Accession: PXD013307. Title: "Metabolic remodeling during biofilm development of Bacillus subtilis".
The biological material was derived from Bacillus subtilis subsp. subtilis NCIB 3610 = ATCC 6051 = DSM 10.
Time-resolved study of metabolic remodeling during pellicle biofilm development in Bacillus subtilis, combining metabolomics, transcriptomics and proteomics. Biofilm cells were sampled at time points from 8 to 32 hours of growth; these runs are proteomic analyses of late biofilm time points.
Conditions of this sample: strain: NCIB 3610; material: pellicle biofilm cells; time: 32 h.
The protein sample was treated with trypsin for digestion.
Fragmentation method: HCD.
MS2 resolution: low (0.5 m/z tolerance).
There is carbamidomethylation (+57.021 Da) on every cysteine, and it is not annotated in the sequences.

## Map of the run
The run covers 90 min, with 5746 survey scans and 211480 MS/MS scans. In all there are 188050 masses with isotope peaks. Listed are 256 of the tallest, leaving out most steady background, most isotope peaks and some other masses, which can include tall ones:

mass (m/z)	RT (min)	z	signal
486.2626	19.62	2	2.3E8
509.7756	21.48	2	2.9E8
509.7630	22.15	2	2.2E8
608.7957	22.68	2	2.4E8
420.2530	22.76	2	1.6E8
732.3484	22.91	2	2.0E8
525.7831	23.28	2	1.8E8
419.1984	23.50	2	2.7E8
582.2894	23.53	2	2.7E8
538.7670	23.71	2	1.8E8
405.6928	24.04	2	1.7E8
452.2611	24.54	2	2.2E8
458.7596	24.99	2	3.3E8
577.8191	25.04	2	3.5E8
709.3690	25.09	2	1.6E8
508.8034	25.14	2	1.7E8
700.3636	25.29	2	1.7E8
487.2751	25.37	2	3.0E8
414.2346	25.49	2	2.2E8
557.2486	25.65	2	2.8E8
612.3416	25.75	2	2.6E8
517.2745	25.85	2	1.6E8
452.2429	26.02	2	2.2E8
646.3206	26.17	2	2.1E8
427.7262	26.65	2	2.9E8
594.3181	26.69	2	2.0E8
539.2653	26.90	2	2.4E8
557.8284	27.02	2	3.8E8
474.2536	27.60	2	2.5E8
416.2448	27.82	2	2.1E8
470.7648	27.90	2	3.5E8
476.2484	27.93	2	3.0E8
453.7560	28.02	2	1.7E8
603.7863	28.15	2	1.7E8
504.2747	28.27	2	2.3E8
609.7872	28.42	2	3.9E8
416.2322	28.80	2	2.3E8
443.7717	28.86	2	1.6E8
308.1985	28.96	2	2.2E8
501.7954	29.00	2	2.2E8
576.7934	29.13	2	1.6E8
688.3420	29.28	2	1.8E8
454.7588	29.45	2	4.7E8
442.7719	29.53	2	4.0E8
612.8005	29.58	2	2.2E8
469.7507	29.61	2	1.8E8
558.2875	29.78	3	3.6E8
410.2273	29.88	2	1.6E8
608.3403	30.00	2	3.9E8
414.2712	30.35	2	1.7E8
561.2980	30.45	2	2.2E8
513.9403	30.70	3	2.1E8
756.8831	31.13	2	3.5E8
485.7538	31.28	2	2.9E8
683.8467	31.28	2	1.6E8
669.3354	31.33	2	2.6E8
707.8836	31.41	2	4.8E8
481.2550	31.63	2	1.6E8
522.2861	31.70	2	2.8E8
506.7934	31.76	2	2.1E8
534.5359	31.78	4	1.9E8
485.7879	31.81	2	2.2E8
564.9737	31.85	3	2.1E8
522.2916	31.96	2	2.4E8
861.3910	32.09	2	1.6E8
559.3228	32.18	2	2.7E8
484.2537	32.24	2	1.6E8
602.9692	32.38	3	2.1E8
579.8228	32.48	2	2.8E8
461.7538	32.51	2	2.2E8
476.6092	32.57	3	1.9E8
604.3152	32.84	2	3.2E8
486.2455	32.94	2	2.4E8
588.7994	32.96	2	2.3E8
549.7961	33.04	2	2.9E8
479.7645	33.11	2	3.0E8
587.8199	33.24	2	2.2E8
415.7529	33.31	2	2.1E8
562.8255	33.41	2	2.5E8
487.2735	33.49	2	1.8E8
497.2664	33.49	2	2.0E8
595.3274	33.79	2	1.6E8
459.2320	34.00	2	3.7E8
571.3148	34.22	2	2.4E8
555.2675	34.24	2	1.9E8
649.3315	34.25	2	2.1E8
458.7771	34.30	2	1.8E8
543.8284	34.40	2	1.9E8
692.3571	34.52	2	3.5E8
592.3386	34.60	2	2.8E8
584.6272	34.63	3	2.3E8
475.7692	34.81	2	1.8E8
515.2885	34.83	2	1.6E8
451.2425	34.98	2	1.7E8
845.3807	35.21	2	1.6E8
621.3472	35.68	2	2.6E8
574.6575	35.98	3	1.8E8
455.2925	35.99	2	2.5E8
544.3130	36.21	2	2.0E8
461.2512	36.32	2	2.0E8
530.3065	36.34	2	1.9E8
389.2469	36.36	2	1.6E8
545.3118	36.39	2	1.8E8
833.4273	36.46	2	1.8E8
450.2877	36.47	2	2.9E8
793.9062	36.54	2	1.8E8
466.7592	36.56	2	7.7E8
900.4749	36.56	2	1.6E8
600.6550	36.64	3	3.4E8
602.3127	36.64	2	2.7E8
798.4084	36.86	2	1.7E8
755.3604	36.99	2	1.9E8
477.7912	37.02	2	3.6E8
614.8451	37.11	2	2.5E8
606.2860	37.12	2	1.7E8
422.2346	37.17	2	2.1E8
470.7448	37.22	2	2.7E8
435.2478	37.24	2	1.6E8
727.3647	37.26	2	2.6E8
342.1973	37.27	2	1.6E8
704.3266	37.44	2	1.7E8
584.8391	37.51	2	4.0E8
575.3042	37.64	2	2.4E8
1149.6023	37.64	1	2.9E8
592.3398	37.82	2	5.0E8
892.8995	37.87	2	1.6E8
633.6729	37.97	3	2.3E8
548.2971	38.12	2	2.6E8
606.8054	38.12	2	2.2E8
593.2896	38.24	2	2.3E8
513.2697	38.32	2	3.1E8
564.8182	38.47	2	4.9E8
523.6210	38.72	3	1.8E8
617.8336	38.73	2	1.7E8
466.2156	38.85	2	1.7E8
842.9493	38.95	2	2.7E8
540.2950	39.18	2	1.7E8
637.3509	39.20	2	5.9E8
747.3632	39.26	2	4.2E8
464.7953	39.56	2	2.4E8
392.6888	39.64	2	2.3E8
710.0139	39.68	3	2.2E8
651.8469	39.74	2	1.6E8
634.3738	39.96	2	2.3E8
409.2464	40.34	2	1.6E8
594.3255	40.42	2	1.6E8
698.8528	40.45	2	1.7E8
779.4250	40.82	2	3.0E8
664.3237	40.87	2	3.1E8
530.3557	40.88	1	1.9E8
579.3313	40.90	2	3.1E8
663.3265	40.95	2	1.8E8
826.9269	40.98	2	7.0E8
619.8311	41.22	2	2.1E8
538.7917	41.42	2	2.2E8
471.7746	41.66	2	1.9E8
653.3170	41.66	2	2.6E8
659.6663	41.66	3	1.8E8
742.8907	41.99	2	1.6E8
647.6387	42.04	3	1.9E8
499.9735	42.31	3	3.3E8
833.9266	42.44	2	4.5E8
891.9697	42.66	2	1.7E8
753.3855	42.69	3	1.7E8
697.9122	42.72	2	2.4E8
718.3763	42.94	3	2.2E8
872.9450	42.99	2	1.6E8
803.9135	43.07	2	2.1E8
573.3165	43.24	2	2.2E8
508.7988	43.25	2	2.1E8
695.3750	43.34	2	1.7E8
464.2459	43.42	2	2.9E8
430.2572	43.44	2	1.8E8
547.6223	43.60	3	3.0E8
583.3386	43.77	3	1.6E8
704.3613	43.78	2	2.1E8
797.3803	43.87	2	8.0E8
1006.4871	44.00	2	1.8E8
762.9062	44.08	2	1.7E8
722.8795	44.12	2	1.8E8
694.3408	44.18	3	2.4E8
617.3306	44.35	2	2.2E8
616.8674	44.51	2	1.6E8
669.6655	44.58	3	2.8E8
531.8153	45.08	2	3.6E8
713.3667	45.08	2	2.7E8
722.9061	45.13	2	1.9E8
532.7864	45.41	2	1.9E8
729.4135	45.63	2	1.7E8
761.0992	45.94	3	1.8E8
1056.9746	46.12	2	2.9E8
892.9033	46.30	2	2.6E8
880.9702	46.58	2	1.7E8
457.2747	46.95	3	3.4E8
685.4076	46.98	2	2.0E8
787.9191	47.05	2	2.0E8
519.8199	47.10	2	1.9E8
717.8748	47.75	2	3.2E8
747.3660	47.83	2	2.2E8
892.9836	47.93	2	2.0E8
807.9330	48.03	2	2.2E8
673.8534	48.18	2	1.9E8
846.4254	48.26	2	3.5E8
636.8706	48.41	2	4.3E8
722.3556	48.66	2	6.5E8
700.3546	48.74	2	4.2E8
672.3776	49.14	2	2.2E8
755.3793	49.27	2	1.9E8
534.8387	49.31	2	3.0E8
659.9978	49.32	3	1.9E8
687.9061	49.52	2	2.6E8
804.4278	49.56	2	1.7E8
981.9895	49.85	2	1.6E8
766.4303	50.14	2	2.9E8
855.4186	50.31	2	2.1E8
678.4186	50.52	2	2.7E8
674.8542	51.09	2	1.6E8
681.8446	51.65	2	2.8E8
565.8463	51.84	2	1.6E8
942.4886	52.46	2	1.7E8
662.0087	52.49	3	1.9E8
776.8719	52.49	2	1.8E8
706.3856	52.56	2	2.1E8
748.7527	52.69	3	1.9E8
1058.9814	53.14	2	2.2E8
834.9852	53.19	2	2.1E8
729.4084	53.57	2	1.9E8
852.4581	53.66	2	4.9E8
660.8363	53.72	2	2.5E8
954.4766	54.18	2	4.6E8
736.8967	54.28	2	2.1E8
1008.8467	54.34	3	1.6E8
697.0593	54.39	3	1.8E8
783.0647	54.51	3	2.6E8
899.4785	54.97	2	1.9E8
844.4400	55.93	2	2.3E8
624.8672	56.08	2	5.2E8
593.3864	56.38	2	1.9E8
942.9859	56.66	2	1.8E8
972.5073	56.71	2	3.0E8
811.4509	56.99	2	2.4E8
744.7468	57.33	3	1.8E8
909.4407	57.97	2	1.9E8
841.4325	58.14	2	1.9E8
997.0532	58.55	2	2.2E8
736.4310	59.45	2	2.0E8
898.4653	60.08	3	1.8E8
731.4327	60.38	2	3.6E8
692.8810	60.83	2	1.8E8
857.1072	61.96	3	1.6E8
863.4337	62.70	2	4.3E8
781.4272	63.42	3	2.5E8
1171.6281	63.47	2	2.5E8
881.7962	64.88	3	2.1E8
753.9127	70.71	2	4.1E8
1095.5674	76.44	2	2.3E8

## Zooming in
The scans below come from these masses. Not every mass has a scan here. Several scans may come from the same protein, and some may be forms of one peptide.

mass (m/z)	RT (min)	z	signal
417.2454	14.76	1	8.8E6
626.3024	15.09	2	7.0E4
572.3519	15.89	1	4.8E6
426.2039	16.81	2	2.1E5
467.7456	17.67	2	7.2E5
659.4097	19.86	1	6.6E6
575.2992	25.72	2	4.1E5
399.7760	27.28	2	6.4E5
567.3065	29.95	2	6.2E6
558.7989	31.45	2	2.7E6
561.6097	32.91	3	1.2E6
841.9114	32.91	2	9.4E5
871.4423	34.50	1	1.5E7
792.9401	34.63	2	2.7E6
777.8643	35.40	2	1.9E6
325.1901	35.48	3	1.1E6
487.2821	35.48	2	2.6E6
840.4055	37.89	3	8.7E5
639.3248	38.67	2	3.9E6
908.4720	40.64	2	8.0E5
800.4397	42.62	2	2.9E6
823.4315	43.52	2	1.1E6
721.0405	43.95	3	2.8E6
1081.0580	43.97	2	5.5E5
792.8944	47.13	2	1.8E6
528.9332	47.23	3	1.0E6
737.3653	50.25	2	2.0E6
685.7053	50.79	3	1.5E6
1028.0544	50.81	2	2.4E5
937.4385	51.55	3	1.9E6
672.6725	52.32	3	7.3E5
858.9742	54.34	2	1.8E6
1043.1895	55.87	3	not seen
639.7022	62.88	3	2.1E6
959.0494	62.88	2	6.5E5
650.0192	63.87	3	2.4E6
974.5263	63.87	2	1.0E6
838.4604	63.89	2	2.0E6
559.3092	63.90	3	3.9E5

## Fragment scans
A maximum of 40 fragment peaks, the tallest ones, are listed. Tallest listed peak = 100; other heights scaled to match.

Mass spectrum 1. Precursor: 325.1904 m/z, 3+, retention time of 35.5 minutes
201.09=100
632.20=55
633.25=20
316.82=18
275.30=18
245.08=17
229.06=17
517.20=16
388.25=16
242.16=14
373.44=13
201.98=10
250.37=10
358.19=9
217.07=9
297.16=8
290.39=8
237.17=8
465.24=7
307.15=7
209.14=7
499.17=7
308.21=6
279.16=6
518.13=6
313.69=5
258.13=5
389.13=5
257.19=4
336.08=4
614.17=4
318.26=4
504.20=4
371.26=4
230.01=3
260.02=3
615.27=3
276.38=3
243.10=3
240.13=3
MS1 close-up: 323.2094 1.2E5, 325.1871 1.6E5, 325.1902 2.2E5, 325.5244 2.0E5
What it could be:
1. DLIDELKK: 99%
Peak labels: 201.09 a2; 229.06 b2 or b4(2+); 257.19 y2-H2O; 275.30 y2; 316.82 y5(2+); 371.26 y3-NH3; 373.44 y6(2+); 388.25 y3; 389.13 y3 M+1; 517.20 y4; 518.13 y4 M+1; 632.20 y5; 633.25 y5 M+1

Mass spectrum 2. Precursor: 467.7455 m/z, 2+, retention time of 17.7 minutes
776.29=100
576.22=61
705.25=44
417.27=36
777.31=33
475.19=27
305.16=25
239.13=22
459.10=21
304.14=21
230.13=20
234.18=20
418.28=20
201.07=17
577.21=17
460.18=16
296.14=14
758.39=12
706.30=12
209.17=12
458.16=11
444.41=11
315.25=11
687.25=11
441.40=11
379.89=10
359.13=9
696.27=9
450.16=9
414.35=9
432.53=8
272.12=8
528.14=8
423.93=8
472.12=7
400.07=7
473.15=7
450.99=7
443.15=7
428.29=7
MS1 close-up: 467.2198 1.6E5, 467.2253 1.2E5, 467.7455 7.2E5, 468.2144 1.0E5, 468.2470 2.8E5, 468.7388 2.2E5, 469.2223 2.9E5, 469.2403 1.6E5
What it could be:
1. SAAETGLASK: 99%
Peak labels: 230.13 b3; 234.18 y2; 305.16 y3; 359.13 b4; 400.07 y4-H2O; 443.15 b5-NH3; 475.19 y5; 576.22 y6; 577.21 y6 M+1; 705.25 y7; 706.30 y7 M+1; 758.39 y8-H2O; 776.29 y8; 777.31 y8 M+1

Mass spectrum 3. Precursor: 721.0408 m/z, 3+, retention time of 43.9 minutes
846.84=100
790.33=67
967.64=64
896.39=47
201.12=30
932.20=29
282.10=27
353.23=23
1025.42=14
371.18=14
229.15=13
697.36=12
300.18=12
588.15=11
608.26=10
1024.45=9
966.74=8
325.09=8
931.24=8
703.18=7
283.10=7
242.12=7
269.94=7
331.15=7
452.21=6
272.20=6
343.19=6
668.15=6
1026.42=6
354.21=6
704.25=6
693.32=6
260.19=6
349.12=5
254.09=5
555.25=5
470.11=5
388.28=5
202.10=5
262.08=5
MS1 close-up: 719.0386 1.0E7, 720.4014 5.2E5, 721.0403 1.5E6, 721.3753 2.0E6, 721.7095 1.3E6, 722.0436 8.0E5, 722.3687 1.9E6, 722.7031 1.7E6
What it could be:
1. EVAAVLGERPDYSWTVVNR: 90%
Peak labels: 201.12 a2; 229.15 b2; 282.10 b3-H2O; 300.18 b3; 343.19 a4; 353.23 b4-H2O; 354.21 b4-H2O M+1; 371.18 b4; 388.28 y3; 452.21 b5-H2O; 470.11 b5; 588.15 y5; 790.33 y13(2+); 846.84 y14(2+); 896.39 y15(2+); 966.74 y17(2+); 1024.45 y8

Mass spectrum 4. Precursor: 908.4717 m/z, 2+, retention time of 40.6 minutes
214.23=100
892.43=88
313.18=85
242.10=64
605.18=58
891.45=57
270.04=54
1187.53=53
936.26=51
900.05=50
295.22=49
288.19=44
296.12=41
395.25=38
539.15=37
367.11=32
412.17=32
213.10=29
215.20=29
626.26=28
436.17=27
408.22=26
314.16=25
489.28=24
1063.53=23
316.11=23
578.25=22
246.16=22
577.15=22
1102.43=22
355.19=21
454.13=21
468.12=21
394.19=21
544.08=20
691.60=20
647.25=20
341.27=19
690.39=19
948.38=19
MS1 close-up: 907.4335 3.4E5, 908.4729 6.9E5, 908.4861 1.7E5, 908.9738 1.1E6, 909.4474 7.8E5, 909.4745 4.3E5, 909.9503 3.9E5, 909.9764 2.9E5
What it could be:
1. QIAVVNEDTGVLSDEVK: 90%
Peak labels: 214.23 a2; 242.10 b2; 246.16 y2; 295.22 b3-H2O; 313.18 b3; 394.19 b4-H2O; 395.25 b4-NH3; 412.17 b4; 577.15 y5; 690.39 y6

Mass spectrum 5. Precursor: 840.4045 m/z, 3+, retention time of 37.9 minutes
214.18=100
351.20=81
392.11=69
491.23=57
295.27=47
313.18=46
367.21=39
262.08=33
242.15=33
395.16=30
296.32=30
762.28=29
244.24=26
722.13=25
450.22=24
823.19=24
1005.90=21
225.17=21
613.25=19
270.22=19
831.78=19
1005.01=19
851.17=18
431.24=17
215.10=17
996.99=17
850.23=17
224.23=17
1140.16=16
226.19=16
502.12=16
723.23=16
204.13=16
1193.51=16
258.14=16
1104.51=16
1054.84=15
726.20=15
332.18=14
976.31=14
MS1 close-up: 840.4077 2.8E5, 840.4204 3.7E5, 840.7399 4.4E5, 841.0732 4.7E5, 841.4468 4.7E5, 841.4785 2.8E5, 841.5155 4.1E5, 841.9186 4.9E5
What it could be:
1. QIAVVNEDTGVLSDEVKSDEEDK: 90%
Peak labels: 214.18 a2; 224.23 b2-H2O; 225.17 b2-NH3; 242.15 b2; 262.08 y2; 295.27 b3-H2O; 313.18 b3; 395.16 b4-NH3; 502.12 y4-H2O; 722.13 y6; 850.23 y7; 1005.01 y18(2+); 1054.84 y19(2+); 1193.51 y10

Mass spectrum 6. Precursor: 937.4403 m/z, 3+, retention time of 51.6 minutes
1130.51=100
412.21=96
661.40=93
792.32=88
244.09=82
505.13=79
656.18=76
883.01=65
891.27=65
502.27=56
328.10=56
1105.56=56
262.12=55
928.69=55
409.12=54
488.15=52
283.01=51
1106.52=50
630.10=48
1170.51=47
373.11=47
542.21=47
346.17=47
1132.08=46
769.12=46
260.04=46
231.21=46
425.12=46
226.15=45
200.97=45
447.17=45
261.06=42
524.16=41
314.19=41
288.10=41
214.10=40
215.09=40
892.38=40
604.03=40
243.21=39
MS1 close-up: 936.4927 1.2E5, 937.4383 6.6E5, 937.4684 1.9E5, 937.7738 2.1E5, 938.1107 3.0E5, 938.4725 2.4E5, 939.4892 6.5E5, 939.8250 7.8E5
What it could be:
1. ESEFQNVMYNFYKPSSNDLAGEIK: 60%
Peak labels: 260.04 y2; 346.17 b3; 630.10 y12(2+) or y6; 1130.51 y11

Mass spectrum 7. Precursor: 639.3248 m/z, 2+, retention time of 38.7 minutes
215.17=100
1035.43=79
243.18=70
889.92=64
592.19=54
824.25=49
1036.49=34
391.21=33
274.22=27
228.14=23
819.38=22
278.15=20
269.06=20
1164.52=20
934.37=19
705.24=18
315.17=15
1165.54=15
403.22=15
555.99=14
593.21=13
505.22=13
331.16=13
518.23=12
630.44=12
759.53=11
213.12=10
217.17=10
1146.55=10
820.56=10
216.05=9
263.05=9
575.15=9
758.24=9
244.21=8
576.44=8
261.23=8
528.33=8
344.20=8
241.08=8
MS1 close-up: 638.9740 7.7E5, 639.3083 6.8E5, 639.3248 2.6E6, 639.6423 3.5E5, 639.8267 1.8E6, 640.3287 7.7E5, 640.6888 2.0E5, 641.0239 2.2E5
What it could be:
1. IETDNISNLMK: 99%
Peak labels: 215.17 a2; 243.18 b2; 278.15 y2; 344.20 b3; 391.21 y3; 505.22 y4; 518.23 y9(2+); 575.15 y5-NH3; 592.19 y5; 593.21 y5 M+1; 630.44 precursor-H2O(2+); 705.24 y6; 819.38 y7; 820.56 y7 M+1; 934.37 y8; 1035.43 y9; 1036.49 y9 M+1; 1146.55 y10-H2O; 1164.52 y10; 1165.54 y10 M+1

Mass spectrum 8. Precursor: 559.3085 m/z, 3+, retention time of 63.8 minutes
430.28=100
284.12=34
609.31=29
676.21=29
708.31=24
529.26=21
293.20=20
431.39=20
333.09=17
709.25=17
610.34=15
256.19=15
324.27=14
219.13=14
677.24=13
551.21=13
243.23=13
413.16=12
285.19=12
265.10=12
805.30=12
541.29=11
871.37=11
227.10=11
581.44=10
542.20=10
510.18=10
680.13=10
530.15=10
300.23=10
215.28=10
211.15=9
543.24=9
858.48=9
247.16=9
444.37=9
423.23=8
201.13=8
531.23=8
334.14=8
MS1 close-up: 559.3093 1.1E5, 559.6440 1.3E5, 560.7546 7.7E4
What it could be:
1. VPIIEGVYEFVPWK: 99%
Peak labels: 265.10 y4(2+); 333.09 y2; 413.16 y3-NH3; 423.23 b4; 430.28 y3; 431.39 y3 M+1; 529.26 y4; 530.15 y4 M+1; 609.31 b6; 610.34 b6 M+1; 676.21 y5; 677.24 y5 M+1; 708.31 b7; 805.30 y6; 871.37 b8

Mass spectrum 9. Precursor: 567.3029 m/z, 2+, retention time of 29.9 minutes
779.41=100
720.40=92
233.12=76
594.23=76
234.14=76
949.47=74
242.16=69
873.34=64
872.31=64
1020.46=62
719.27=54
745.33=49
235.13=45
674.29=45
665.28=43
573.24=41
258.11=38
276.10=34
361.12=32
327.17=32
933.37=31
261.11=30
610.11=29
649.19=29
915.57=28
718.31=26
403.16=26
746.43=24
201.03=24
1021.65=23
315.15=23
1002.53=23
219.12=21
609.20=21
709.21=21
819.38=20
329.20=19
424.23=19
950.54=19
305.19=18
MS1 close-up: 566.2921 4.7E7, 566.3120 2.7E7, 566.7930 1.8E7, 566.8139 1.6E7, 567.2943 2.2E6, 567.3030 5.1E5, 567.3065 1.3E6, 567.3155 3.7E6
What it could be:
1. MSGLATGIGQAK: 99%
Peak labels: 201.03 b2-H2O or y2-NH3; 219.12 b2; 258.11 b3-H2O; 276.10 b3; 361.12 a4; 403.16 y4; 573.24 y6; 674.29 y7; 745.33 y8; 746.43 y8 M+1; 915.57 y10; 1002.53 y11

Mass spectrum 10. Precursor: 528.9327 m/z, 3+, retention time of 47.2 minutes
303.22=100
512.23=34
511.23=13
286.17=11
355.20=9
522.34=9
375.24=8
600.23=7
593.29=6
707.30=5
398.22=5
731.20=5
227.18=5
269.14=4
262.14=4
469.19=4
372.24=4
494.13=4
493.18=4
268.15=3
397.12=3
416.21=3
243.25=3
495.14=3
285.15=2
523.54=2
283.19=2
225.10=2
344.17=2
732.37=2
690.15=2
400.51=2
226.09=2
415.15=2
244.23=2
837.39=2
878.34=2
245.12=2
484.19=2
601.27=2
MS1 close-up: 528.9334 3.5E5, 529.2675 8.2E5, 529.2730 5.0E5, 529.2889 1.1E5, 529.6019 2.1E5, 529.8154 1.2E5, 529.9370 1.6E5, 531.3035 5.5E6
What it could be: none found

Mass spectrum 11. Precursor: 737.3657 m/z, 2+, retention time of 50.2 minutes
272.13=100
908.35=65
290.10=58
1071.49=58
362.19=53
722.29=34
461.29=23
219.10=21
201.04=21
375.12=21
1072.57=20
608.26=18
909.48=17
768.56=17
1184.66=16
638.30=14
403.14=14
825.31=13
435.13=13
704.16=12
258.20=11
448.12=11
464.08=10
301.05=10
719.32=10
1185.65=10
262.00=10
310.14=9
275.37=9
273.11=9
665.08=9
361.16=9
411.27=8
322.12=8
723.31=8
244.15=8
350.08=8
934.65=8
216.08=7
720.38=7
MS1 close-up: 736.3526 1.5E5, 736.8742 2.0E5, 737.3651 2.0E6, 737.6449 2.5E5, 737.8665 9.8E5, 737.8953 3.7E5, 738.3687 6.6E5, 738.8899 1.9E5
What it could be:
1. MSALYWNFVSQK: 99%
Peak labels: 201.04 b2-H2O; 219.10 b2; 258.20 y2-NH3; 262.00 a3; 272.13 b3-H2O; 290.10 b3; 362.19 y3; 375.12 a4; 403.14 b4; 461.29 y4; 608.26 y5; 722.29 y6; 723.31 y6 M+1; 908.35 y7; 909.48 y7 M+1; 1071.49 y8; 1072.57 y8 M+1; 1184.66 y9; 1185.65 y9 M+1

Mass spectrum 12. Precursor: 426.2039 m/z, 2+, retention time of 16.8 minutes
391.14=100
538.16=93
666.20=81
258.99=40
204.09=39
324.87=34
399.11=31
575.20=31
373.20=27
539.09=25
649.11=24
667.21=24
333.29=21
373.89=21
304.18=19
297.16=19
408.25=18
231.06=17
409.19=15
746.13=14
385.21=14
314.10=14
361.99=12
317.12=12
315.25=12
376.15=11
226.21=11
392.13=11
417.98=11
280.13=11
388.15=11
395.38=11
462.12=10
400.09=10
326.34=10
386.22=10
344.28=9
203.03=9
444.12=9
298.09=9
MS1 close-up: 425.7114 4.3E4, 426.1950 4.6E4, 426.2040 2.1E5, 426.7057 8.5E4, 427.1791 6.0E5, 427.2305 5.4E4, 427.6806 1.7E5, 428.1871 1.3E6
What it could be:
1. ANQFSER: 80%
Peak labels: 297.16 b3-NH3; 304.18 y2; 314.10 b3; 373.20 y3-H2O; 391.14 y3; 392.13 y3 M+1; 444.12 b4-NH3; 538.16 y4; 539.09 y4 M+1; 666.20 y5; 667.21 y5 M+1

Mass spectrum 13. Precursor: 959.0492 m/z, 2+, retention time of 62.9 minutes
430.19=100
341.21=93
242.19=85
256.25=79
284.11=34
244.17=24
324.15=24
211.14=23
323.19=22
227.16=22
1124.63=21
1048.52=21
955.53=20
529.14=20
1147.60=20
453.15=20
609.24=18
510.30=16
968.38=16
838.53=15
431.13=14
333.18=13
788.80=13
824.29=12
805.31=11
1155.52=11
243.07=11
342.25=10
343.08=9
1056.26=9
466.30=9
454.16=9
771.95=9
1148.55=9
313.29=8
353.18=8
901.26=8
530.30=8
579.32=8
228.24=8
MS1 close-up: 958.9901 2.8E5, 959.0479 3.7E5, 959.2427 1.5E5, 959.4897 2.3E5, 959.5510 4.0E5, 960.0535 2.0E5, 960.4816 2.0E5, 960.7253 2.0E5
Against scan 8, the neutral mass is about 241.18 Da heavier. Shared peaks include that scan's y2, y3, y4 and y6.
What it could be:
1. LKVPIIEGVYEFVPWK: 99%
Peak labels: 242.19 b2; 313.29 a3; 323.19 b3-H2O; 324.15 b3-NH3; 333.18 y2; 341.21 b3; 430.19 y3; 431.13 y3 M+1; 529.14 y4; 530.30 y4 M+1; 788.80 y13(2+); 805.31 y6; 838.53 y14(2+); 968.38 y7; 1124.63 y9

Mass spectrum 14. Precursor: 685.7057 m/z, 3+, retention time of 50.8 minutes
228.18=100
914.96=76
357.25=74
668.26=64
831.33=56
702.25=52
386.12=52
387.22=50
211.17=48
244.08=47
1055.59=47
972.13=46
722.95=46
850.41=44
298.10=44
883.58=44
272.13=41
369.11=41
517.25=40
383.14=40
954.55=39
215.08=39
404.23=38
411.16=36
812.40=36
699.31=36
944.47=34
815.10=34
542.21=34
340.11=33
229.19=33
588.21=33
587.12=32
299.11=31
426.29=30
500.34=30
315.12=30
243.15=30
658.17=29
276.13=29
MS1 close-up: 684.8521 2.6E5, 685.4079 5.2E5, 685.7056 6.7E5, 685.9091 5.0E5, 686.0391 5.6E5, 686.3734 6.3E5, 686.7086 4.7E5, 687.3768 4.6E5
What it could be:
1. LNEAAIKLEEIENALQEK: 99%
Peak labels: 228.18 b2; 276.13 y2; 357.25 b3; 404.23 y3; 517.25 y4; 588.21 y5; 658.17 y11(2+); 702.25 y6; 831.33 y7; 850.41 y15(2+); 914.96 y16(2+); 944.47 y8

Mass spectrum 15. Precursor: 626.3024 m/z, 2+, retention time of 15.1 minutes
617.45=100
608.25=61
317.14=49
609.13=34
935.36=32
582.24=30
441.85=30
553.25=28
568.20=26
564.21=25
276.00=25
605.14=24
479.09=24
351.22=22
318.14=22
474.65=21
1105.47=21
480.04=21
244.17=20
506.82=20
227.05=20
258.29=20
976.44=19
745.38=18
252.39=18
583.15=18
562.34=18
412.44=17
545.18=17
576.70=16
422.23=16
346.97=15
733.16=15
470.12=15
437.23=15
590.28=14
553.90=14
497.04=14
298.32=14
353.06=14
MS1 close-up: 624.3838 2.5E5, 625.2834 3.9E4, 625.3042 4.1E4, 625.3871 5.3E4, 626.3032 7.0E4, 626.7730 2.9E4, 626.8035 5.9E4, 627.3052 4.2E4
What it could be:
1. [Gln->pyro-Glu]-QEEHNNKLEK: 90%
Peak labels: 276.00 y2; 353.06 b3-NH3; 441.85 y7(2+); 479.09 a4; 553.25 b9(2+); 617.45 precursor-H2O(2+); 745.38 y6; 976.44 b8; 1105.47 b9

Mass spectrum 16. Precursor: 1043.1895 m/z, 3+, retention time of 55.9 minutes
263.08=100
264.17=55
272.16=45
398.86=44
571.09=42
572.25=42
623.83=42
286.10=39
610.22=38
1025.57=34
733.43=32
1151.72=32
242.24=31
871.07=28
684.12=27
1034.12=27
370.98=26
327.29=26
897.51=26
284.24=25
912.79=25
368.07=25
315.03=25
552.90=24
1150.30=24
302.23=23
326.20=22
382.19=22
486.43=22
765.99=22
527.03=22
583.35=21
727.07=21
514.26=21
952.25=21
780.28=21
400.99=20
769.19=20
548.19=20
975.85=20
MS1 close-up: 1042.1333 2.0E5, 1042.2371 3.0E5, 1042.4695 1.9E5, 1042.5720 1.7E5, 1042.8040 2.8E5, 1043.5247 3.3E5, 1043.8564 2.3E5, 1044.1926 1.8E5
What it could be:
1. GEVIQEQDGNVQSVLALTPEESASWEALK: 60%
Peak labels: 242.24 y2-H2O; 286.10 b3; 623.83 y11(2+); 733.43 y6

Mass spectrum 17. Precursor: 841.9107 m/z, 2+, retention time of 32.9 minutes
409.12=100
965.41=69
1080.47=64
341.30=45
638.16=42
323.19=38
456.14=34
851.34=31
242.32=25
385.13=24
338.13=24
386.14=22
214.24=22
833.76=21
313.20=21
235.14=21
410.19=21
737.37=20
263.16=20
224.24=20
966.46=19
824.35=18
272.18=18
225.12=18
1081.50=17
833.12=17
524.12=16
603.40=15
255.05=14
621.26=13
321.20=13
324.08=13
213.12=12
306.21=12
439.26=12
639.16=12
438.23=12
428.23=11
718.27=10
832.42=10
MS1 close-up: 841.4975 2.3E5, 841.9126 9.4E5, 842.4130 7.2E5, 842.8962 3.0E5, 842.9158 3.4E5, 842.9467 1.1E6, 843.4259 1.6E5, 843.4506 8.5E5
What it could be:
1. KLVDFDNNVNDAYR: 99%
Peak labels: 214.24 a2; 224.24 b2-H2O; 242.32 b2; 313.20 a3; 321.20 y2-NH3; 323.19 b3-H2O; 338.13 y2; 341.30 b3; 409.12 y3; 410.19 y3 M+1; 428.23 a4; 438.23 b4-H2O; 439.26 b4-NH3; 456.14 b4; 524.12 y4; 603.40 b5; 621.26 y5-NH3; 638.16 y5; 639.16 y5 M+1; 718.27 b6; 737.37 y6; 832.42 b7; 833.12 precursor-H2O(2+); 851.34 y7; 965.41 y8; 966.46 y8 M+1; 1080.47 y9; 1081.50 y9 M+1

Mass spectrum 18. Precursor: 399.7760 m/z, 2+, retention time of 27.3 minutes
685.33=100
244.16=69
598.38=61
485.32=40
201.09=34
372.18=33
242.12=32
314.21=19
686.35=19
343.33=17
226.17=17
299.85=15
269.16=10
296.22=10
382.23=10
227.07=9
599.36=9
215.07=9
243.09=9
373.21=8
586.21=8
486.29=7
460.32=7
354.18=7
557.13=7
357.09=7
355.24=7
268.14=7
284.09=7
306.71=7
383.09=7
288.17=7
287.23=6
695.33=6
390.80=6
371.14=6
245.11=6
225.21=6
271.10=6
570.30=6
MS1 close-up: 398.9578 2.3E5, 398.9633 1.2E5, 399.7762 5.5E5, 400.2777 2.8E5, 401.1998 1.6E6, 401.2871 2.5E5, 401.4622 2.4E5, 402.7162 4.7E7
What it could be:
1. LSLLKPK: 99%
Peak labels: 201.09 b2; 226.17 y2-H2O; 244.16 y2; 296.22 b3-H2O; 299.85 y5(2+); 314.21 b3; 343.33 y6(2+); 354.18 y3-H2O; 372.18 y3; 373.21 y3 M+1; 390.80 precursor-H2O(2+); 485.32 y4; 486.29 y4 M+1; 598.38 y5; 599.36 y5 M+1; 685.33 y6; 686.35 y6 M+1

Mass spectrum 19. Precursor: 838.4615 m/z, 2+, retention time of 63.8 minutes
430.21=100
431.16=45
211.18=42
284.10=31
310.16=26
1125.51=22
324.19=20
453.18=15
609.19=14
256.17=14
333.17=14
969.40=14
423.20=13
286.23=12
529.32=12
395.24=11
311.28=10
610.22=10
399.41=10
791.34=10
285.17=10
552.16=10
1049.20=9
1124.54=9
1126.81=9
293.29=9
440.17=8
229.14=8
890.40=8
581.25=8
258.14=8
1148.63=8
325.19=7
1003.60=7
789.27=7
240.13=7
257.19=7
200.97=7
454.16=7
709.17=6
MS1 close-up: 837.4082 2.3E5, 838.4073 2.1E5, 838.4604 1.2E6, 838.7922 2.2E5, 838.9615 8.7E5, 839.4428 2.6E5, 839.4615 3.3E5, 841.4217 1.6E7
Same neutral mass as scan 8, at another charge and at about the same time. The peaks in common include that scan's b4, b6, y2, y3 and y4.
What it could be:
1. VPIIEGVYEFVPWK: 99%
Peak labels: 310.16 b3; 333.17 y2; 395.24 a4; 423.20 b4; 430.21 y3; 529.32 y4; 552.16 b5; 581.25 a6; 609.19 b6; 1124.54 y9

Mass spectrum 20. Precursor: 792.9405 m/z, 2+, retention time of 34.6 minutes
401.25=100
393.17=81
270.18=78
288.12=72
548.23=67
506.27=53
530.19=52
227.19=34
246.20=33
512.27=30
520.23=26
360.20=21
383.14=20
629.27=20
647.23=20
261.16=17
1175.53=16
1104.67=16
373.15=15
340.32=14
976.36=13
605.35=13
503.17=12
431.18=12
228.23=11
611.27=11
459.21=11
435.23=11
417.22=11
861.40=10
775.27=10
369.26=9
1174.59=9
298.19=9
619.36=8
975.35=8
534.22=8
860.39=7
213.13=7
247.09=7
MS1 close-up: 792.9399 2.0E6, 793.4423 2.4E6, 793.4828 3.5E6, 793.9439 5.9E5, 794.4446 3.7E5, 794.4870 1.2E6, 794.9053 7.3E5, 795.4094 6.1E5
What it could be:
1. LLLAAQDSTQQQIR: 90%
Peak labels: 227.19 b2; 270.18 y2-H2O; 288.12 y2; 340.32 b3; 393.17 b4-H2O; 431.18 y7(2+); 860.39 y7; 975.35 y8; 1174.59 y10

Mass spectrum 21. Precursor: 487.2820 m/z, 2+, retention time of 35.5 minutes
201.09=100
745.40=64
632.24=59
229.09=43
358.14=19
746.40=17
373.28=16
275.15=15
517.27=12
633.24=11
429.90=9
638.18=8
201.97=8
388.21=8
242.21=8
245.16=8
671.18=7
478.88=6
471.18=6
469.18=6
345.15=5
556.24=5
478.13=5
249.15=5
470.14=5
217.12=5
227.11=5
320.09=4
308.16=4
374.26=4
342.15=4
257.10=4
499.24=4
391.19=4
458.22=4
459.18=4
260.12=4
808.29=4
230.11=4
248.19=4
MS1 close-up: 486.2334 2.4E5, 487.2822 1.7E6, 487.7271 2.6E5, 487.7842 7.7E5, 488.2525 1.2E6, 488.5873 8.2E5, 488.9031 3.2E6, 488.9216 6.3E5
Same neutral mass as scan 1, in a different charge state and at about the same time. Shared peaks include scan 1's y2, y3, y4, y5 and y6(2+).
What it could be:
1. DLIDELKK: 99%
Peak labels: 201.09 a2; 229.09 b2; 257.10 y2-H2O; 275.15 y2; 342.15 b3; 373.28 y6(2+); 388.21 y3; 429.90 y7(2+); 499.24 y4-H2O; 517.27 y4; 632.24 y5; 633.24 y5 M+1; 745.40 y6; 746.40 y6 M+1

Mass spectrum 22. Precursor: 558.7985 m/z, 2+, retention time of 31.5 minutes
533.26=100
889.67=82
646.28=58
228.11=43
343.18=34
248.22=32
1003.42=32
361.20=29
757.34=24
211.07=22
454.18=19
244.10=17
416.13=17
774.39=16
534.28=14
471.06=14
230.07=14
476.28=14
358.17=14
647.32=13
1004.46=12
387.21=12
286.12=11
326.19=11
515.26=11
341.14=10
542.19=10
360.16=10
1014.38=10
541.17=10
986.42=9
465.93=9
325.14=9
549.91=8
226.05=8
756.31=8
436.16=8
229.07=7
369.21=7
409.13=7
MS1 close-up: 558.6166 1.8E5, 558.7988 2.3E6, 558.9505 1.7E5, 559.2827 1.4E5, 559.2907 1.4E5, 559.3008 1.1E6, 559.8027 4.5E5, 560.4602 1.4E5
What it could be:
1. LNDQIGDLTK: 99%
Peak labels: 211.07 b2-NH3; 228.11 b2; 230.07 y2-H2O; 248.22 y2; 325.14 b3-H2O; 326.19 b3-NH3; 343.18 b3; 361.20 y3; 436.16 y8-H2O(2+); 454.18 b4-NH3; 471.06 b4; 476.28 y4; 515.26 y5-H2O; 533.26 y5; 534.28 y5 M+1; 549.91 precursor-H2O(2+); 646.28 y6; 647.32 y6 M+1; 756.31 b7; 757.34 y7-NH3; 774.39 y7; 889.67 y8; 986.42 y9-NH3; 1003.42 y9; 1004.46 y9 M+1

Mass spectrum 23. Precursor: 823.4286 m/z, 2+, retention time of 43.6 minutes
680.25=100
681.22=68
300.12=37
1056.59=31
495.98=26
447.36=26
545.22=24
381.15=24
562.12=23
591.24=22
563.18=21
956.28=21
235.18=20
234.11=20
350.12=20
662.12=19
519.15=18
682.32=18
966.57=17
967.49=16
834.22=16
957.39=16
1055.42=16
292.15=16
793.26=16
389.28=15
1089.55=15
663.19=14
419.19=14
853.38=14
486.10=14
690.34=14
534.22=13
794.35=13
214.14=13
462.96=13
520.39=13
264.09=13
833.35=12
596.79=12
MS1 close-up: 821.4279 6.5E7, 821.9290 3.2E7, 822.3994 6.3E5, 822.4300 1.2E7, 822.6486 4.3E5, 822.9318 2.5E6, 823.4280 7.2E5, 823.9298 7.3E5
What it could be:
1. KYDAIVYIPSDFSK: 99%
Peak labels: 234.11 y2; 264.09 a2; 292.15 b2; 381.15 y3; 495.98 y4; 591.24 b5; 680.25 y6; 690.34 b6; 793.26 y7; 853.38 b7; 956.28 y8; 957.39 y8 M+1; 966.57 b8; 1055.42 y9

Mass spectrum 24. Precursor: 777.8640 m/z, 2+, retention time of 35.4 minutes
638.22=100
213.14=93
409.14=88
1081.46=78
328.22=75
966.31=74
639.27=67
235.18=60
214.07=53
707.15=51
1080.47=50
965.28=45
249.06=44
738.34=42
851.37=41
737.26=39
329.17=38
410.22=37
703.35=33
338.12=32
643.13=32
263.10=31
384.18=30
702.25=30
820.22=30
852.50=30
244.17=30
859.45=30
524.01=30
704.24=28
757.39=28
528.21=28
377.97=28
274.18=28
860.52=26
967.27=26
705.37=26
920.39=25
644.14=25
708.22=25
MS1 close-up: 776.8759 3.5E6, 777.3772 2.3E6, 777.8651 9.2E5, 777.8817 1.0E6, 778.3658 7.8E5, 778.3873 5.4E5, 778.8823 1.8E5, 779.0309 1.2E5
Compared with scan 17, the neutral mass is about 128.09 Da lighter. Recurring here: scan 17's y2, y3, y4, y5, y6, y7, y8 and y9. Moved by the same mass: that scan's b3 to 213.14 (b2 here), b4 to 328.22 (b3 here).
What it could be:
1. LVDFDNNVNDAYR: 99%
Peak labels: 213.14 b2; 328.22 b3; 338.12 y2; 409.14 y3; 524.01 y4; 638.22 y5; 737.26 y6; 851.37 y7; 965.28 y8; 1080.47 y9

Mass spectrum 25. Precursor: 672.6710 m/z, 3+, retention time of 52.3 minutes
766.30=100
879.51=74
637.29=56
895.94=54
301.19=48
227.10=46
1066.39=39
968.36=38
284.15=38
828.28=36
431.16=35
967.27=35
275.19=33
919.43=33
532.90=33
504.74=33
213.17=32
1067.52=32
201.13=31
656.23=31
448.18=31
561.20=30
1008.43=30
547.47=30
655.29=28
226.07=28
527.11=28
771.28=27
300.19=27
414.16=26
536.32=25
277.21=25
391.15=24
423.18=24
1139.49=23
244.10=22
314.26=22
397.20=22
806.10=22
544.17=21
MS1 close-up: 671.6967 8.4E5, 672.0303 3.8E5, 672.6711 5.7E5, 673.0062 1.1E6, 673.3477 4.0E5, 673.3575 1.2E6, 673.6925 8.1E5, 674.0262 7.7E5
What it could be: none found

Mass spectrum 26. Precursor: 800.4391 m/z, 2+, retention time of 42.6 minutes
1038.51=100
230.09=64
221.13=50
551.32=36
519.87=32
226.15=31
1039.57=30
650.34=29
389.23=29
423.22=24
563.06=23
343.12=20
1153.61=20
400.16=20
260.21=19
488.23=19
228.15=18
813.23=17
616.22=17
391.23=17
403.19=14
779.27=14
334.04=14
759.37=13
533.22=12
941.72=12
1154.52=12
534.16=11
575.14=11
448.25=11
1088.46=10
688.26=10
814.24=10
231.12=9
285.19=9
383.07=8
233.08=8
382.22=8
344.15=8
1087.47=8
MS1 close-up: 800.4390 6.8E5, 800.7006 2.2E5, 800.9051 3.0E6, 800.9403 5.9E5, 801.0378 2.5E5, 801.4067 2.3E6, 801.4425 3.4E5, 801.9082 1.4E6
What it could be:
1. TQIGLTNLALNNAEK: 90%
Peak labels: 230.09 b2; 343.12 b3; 382.22 b4-H2O; 383.07 b4-NH3; 400.16 b4; 575.14 y5; 688.26 y6; 759.37 y7; 1087.47 y10

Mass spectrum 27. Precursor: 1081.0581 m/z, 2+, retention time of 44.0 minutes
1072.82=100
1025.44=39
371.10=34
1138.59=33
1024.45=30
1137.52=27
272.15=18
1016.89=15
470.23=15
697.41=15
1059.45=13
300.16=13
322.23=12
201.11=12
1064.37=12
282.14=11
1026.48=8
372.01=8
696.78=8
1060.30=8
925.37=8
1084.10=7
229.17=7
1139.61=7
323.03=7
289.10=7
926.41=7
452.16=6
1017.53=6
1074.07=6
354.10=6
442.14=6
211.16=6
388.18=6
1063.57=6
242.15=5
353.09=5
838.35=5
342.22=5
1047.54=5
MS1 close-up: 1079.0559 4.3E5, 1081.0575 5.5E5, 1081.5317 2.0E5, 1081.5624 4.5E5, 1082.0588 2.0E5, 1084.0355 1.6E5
Same neutral mass as scan 3, in a different charge state and at about the same time. Shared peaks include that scan's b2, b3, b4, b5, y3 and y8.
What it could be:
1. EVAAVLGERPDYSWTVVNR: 99%
Peak labels: 201.11 a2; 211.16 b2-H2O; 229.17 b2; 272.15 a3; 282.14 b3-H2O; 289.10 y2; 300.16 b3; 353.09 b4-H2O; 354.10 b4-NH3; 371.10 b4; 372.01 b4 M+1; 388.18 y3; 442.14 a5; 452.16 b5-H2O; 470.23 b5; 696.78 y11(2+); 925.37 b9; 1016.89 y18(2+); 1024.45 y8; 1072.82 precursor-NH3(2+); 1137.52 b11

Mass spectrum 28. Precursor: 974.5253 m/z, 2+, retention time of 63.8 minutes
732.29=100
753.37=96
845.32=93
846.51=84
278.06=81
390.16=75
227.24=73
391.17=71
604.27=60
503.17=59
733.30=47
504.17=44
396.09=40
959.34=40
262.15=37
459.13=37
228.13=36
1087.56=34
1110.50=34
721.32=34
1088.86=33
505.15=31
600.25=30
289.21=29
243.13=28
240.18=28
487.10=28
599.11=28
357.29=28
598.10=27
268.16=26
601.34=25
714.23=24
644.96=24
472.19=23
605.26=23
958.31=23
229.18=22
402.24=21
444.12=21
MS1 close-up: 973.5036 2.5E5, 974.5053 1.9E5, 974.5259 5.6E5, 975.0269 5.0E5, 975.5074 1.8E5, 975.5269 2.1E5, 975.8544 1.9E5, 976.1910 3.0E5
What it could be:
1. LIYNLEDEIIQTLQSR: 99%
Peak labels: 227.24 b2; 262.15 y2; 390.16 y3 or b3; 487.10 b4-NH3; 503.17 y4; 600.25 b5-NH3; 604.27 y5; 605.26 y5 M+1; 732.29 y6; 733.30 y6 M+1; 845.32 y7; 1087.56 y9

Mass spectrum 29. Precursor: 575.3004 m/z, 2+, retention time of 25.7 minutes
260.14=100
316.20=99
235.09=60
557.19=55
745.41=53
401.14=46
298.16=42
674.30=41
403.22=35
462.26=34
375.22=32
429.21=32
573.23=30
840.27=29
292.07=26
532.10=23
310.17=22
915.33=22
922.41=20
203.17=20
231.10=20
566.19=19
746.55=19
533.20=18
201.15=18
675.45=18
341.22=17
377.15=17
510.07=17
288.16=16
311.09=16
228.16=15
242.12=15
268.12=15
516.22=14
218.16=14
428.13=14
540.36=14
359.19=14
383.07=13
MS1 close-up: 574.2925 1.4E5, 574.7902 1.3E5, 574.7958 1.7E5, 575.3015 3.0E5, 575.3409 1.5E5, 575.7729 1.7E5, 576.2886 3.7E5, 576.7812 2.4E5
Compared with scan 9, the neutral mass is about 15.99 Da heavier. Shared peaks include scan 9's y4, y6, y7 and y8. Moved by the same mass: scan 9's b2 to 235.09, b3 to 292.07.
What it could be:
1. M[Oxidation]SGLATGIGQAK: 99%
Peak labels: 201.15 y2-NH3; 218.16 y2; 235.09 b2; 292.07 b3; 377.15 a4; 403.22 y4; 516.22 y5; 566.19 precursor-H2O(2+); 573.23 y6; 674.30 y7; 675.45 y7 M+1; 745.41 y8; 746.55 y8 M+1; 915.33 b10-NH3 or y10

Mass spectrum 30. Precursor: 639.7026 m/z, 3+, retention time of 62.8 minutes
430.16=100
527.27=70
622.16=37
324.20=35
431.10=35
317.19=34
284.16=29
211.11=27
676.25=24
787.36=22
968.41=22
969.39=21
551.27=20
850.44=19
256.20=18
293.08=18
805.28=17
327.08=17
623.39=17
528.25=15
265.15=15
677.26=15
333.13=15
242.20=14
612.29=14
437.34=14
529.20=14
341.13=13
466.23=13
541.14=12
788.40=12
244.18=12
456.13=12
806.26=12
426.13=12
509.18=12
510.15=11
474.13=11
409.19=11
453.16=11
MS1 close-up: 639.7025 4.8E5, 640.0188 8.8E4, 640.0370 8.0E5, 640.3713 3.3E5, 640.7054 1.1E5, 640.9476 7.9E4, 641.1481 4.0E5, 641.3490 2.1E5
Same neutral mass as scan 13, at another charge and at about the same time. Shared peaks include that scan's b2, b3, y2, y3, y4, y6 and y7.
What it could be:
1. LKVPIIEGVYEFVPWK: 99%
Peak labels: 242.20 b2; 265.15 y4(2+); 324.20 b3-NH3 or b6-H2O(2+); 333.13 y2; 341.13 b3; 430.16 y3; 431.10 y3 M+1; 466.23 b9-H2O(2+); 529.20 y4; 551.27 b5; 612.29 b11-H2O(2+); 676.25 y5; 787.36 y6-H2O; 788.40 y6-H2O M+1; 805.28 y6; 850.44 b8; 968.41 y7

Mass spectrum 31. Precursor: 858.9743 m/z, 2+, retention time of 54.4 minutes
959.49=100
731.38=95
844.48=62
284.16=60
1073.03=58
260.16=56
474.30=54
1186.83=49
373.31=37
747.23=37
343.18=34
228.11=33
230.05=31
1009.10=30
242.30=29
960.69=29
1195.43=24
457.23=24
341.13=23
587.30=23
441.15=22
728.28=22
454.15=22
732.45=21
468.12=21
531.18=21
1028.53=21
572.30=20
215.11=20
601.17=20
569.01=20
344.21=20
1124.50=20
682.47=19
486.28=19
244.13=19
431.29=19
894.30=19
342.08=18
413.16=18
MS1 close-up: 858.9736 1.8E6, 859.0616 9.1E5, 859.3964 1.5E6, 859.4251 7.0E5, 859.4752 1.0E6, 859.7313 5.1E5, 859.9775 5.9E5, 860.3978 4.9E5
What it could be:
1. STLNDNLDLGSLTIIK: 99%
Peak labels: 242.30 y2-H2O; 260.16 y2; 284.16 b3-H2O; 373.31 y3; 457.23 y4-NH3; 474.30 y4; 531.18 b5; 587.30 y5; 731.38 y7; 732.45 y7 M+1; 844.48 y8; 959.49 y9; 1186.83 y11

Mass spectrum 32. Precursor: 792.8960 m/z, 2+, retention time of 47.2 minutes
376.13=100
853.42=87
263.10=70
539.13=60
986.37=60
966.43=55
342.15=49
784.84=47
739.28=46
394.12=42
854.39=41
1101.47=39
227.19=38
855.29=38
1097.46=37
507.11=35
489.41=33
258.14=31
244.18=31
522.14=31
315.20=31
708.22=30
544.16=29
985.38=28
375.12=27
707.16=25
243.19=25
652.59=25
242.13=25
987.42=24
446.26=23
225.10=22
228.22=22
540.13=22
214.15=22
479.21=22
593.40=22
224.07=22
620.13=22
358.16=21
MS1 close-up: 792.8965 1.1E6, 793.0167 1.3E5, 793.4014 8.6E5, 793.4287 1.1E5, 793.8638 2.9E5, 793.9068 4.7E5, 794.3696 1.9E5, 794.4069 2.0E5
What it could be:
1. KIENDMFNAFLSR: 99%
Peak labels: 214.15 a2; 224.07 b2-H2O; 225.10 b2-NH3; 242.13 b2; 358.16 y3-NH3; 375.12 y3; 522.14 y4; 593.40 y5; 707.16 y6; 854.39 y7; 985.38 y8

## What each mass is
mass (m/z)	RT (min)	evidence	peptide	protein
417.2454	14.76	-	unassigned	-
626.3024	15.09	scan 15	[Gln->pyro-Glu]-QEEHNNKLEK	yueB
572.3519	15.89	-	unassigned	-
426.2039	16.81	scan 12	ANQFSER (uncertain)	yueB, if the peptide is right
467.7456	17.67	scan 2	SAAETGLASK	yueB
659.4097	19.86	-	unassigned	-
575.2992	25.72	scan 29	M[Oxidation]SGLATGIGQAK	yueB
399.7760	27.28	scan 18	LSLLKPK	yueB
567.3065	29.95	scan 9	MSGLATGIGQAK	yueB
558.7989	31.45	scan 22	LNDQIGDLTK	yueB
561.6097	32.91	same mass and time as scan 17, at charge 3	KLVDFDNNVNDAYR	yueB
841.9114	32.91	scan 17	KLVDFDNNVNDAYR	yueB
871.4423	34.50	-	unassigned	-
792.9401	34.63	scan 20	LLLAAQDSTQQQIR	yueB
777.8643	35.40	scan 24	LVDFDNNVNDAYR	yueB
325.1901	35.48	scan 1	DLIDELKK	yueB
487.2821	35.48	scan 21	DLIDELKK	yueB
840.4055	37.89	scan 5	QIAVVNEDTGVLSDEVKSDEEDK	yueB
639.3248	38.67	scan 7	IETDNISNLMK	yueB
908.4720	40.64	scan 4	QIAVVNEDTGVLSDEVK	yueB
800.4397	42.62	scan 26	TQIGLTNLALNNAEK	yueB
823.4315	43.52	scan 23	KYDAIVYIPSDFSK	yueB
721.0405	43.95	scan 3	EVAAVLGERPDYSWTVVNR	yueB
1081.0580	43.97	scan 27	EVAAVLGERPDYSWTVVNR	yueB
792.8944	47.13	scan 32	KIENDMFNAFLSR	yueB
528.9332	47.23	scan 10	unassigned	-
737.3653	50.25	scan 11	MSALYWNFVSQK	yueB
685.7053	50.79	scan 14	LNEAAIKLEEIENALQEK	yueB
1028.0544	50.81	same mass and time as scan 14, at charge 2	LNEAAIKLEEIENALQEK	yueB
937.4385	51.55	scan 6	ESEFQNVMYNFYKPSSNDLAGEIK (uncertain)	yueB, if the peptide is right
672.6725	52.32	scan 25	unassigned	-
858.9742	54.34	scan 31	STLNDNLDLGSLTIIK	yueB
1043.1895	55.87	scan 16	GEVIQEQDGNVQSVLALTPEESASWEALK (uncertain)	yueB, if the peptide is right
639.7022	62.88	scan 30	LKVPIIEGVYEFVPWK	yopA
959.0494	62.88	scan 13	LKVPIIEGVYEFVPWK	yopA
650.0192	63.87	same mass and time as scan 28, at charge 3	LIYNLEDEIIQTLQSR	yueB
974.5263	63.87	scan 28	LIYNLEDEIIQTLQSR	yueB
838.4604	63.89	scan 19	VPIIEGVYEFVPWK	yopA
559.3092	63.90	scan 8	VPIIEGVYEFVPWK	yopA

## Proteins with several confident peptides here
- Scans 1, 2, 3, 4, 5, 7, 9, 11, 14, 15, 17, 18, 20, 21, 22, 23, 24, 26, 27, 28, 29, 31 and 32: 20 peptides of ESX secretion system protein YueB (yueB, O32101). These scans cover residues 43-65, 72-114, 160-171, 213-220, 263-276, 295-321, 336-348, 373-379, 559-586, 605-644, 661-671 and 681-696 of its 1076 residues. Scans 6, 12 and 16 may belong here too.
- Scans 8, 13, 19 and 30: 2 peptides of SPbeta prophage-derived uncharacterized protein YopA (yopA, O31937). These scans cover residues 419-434 of its 438 residues.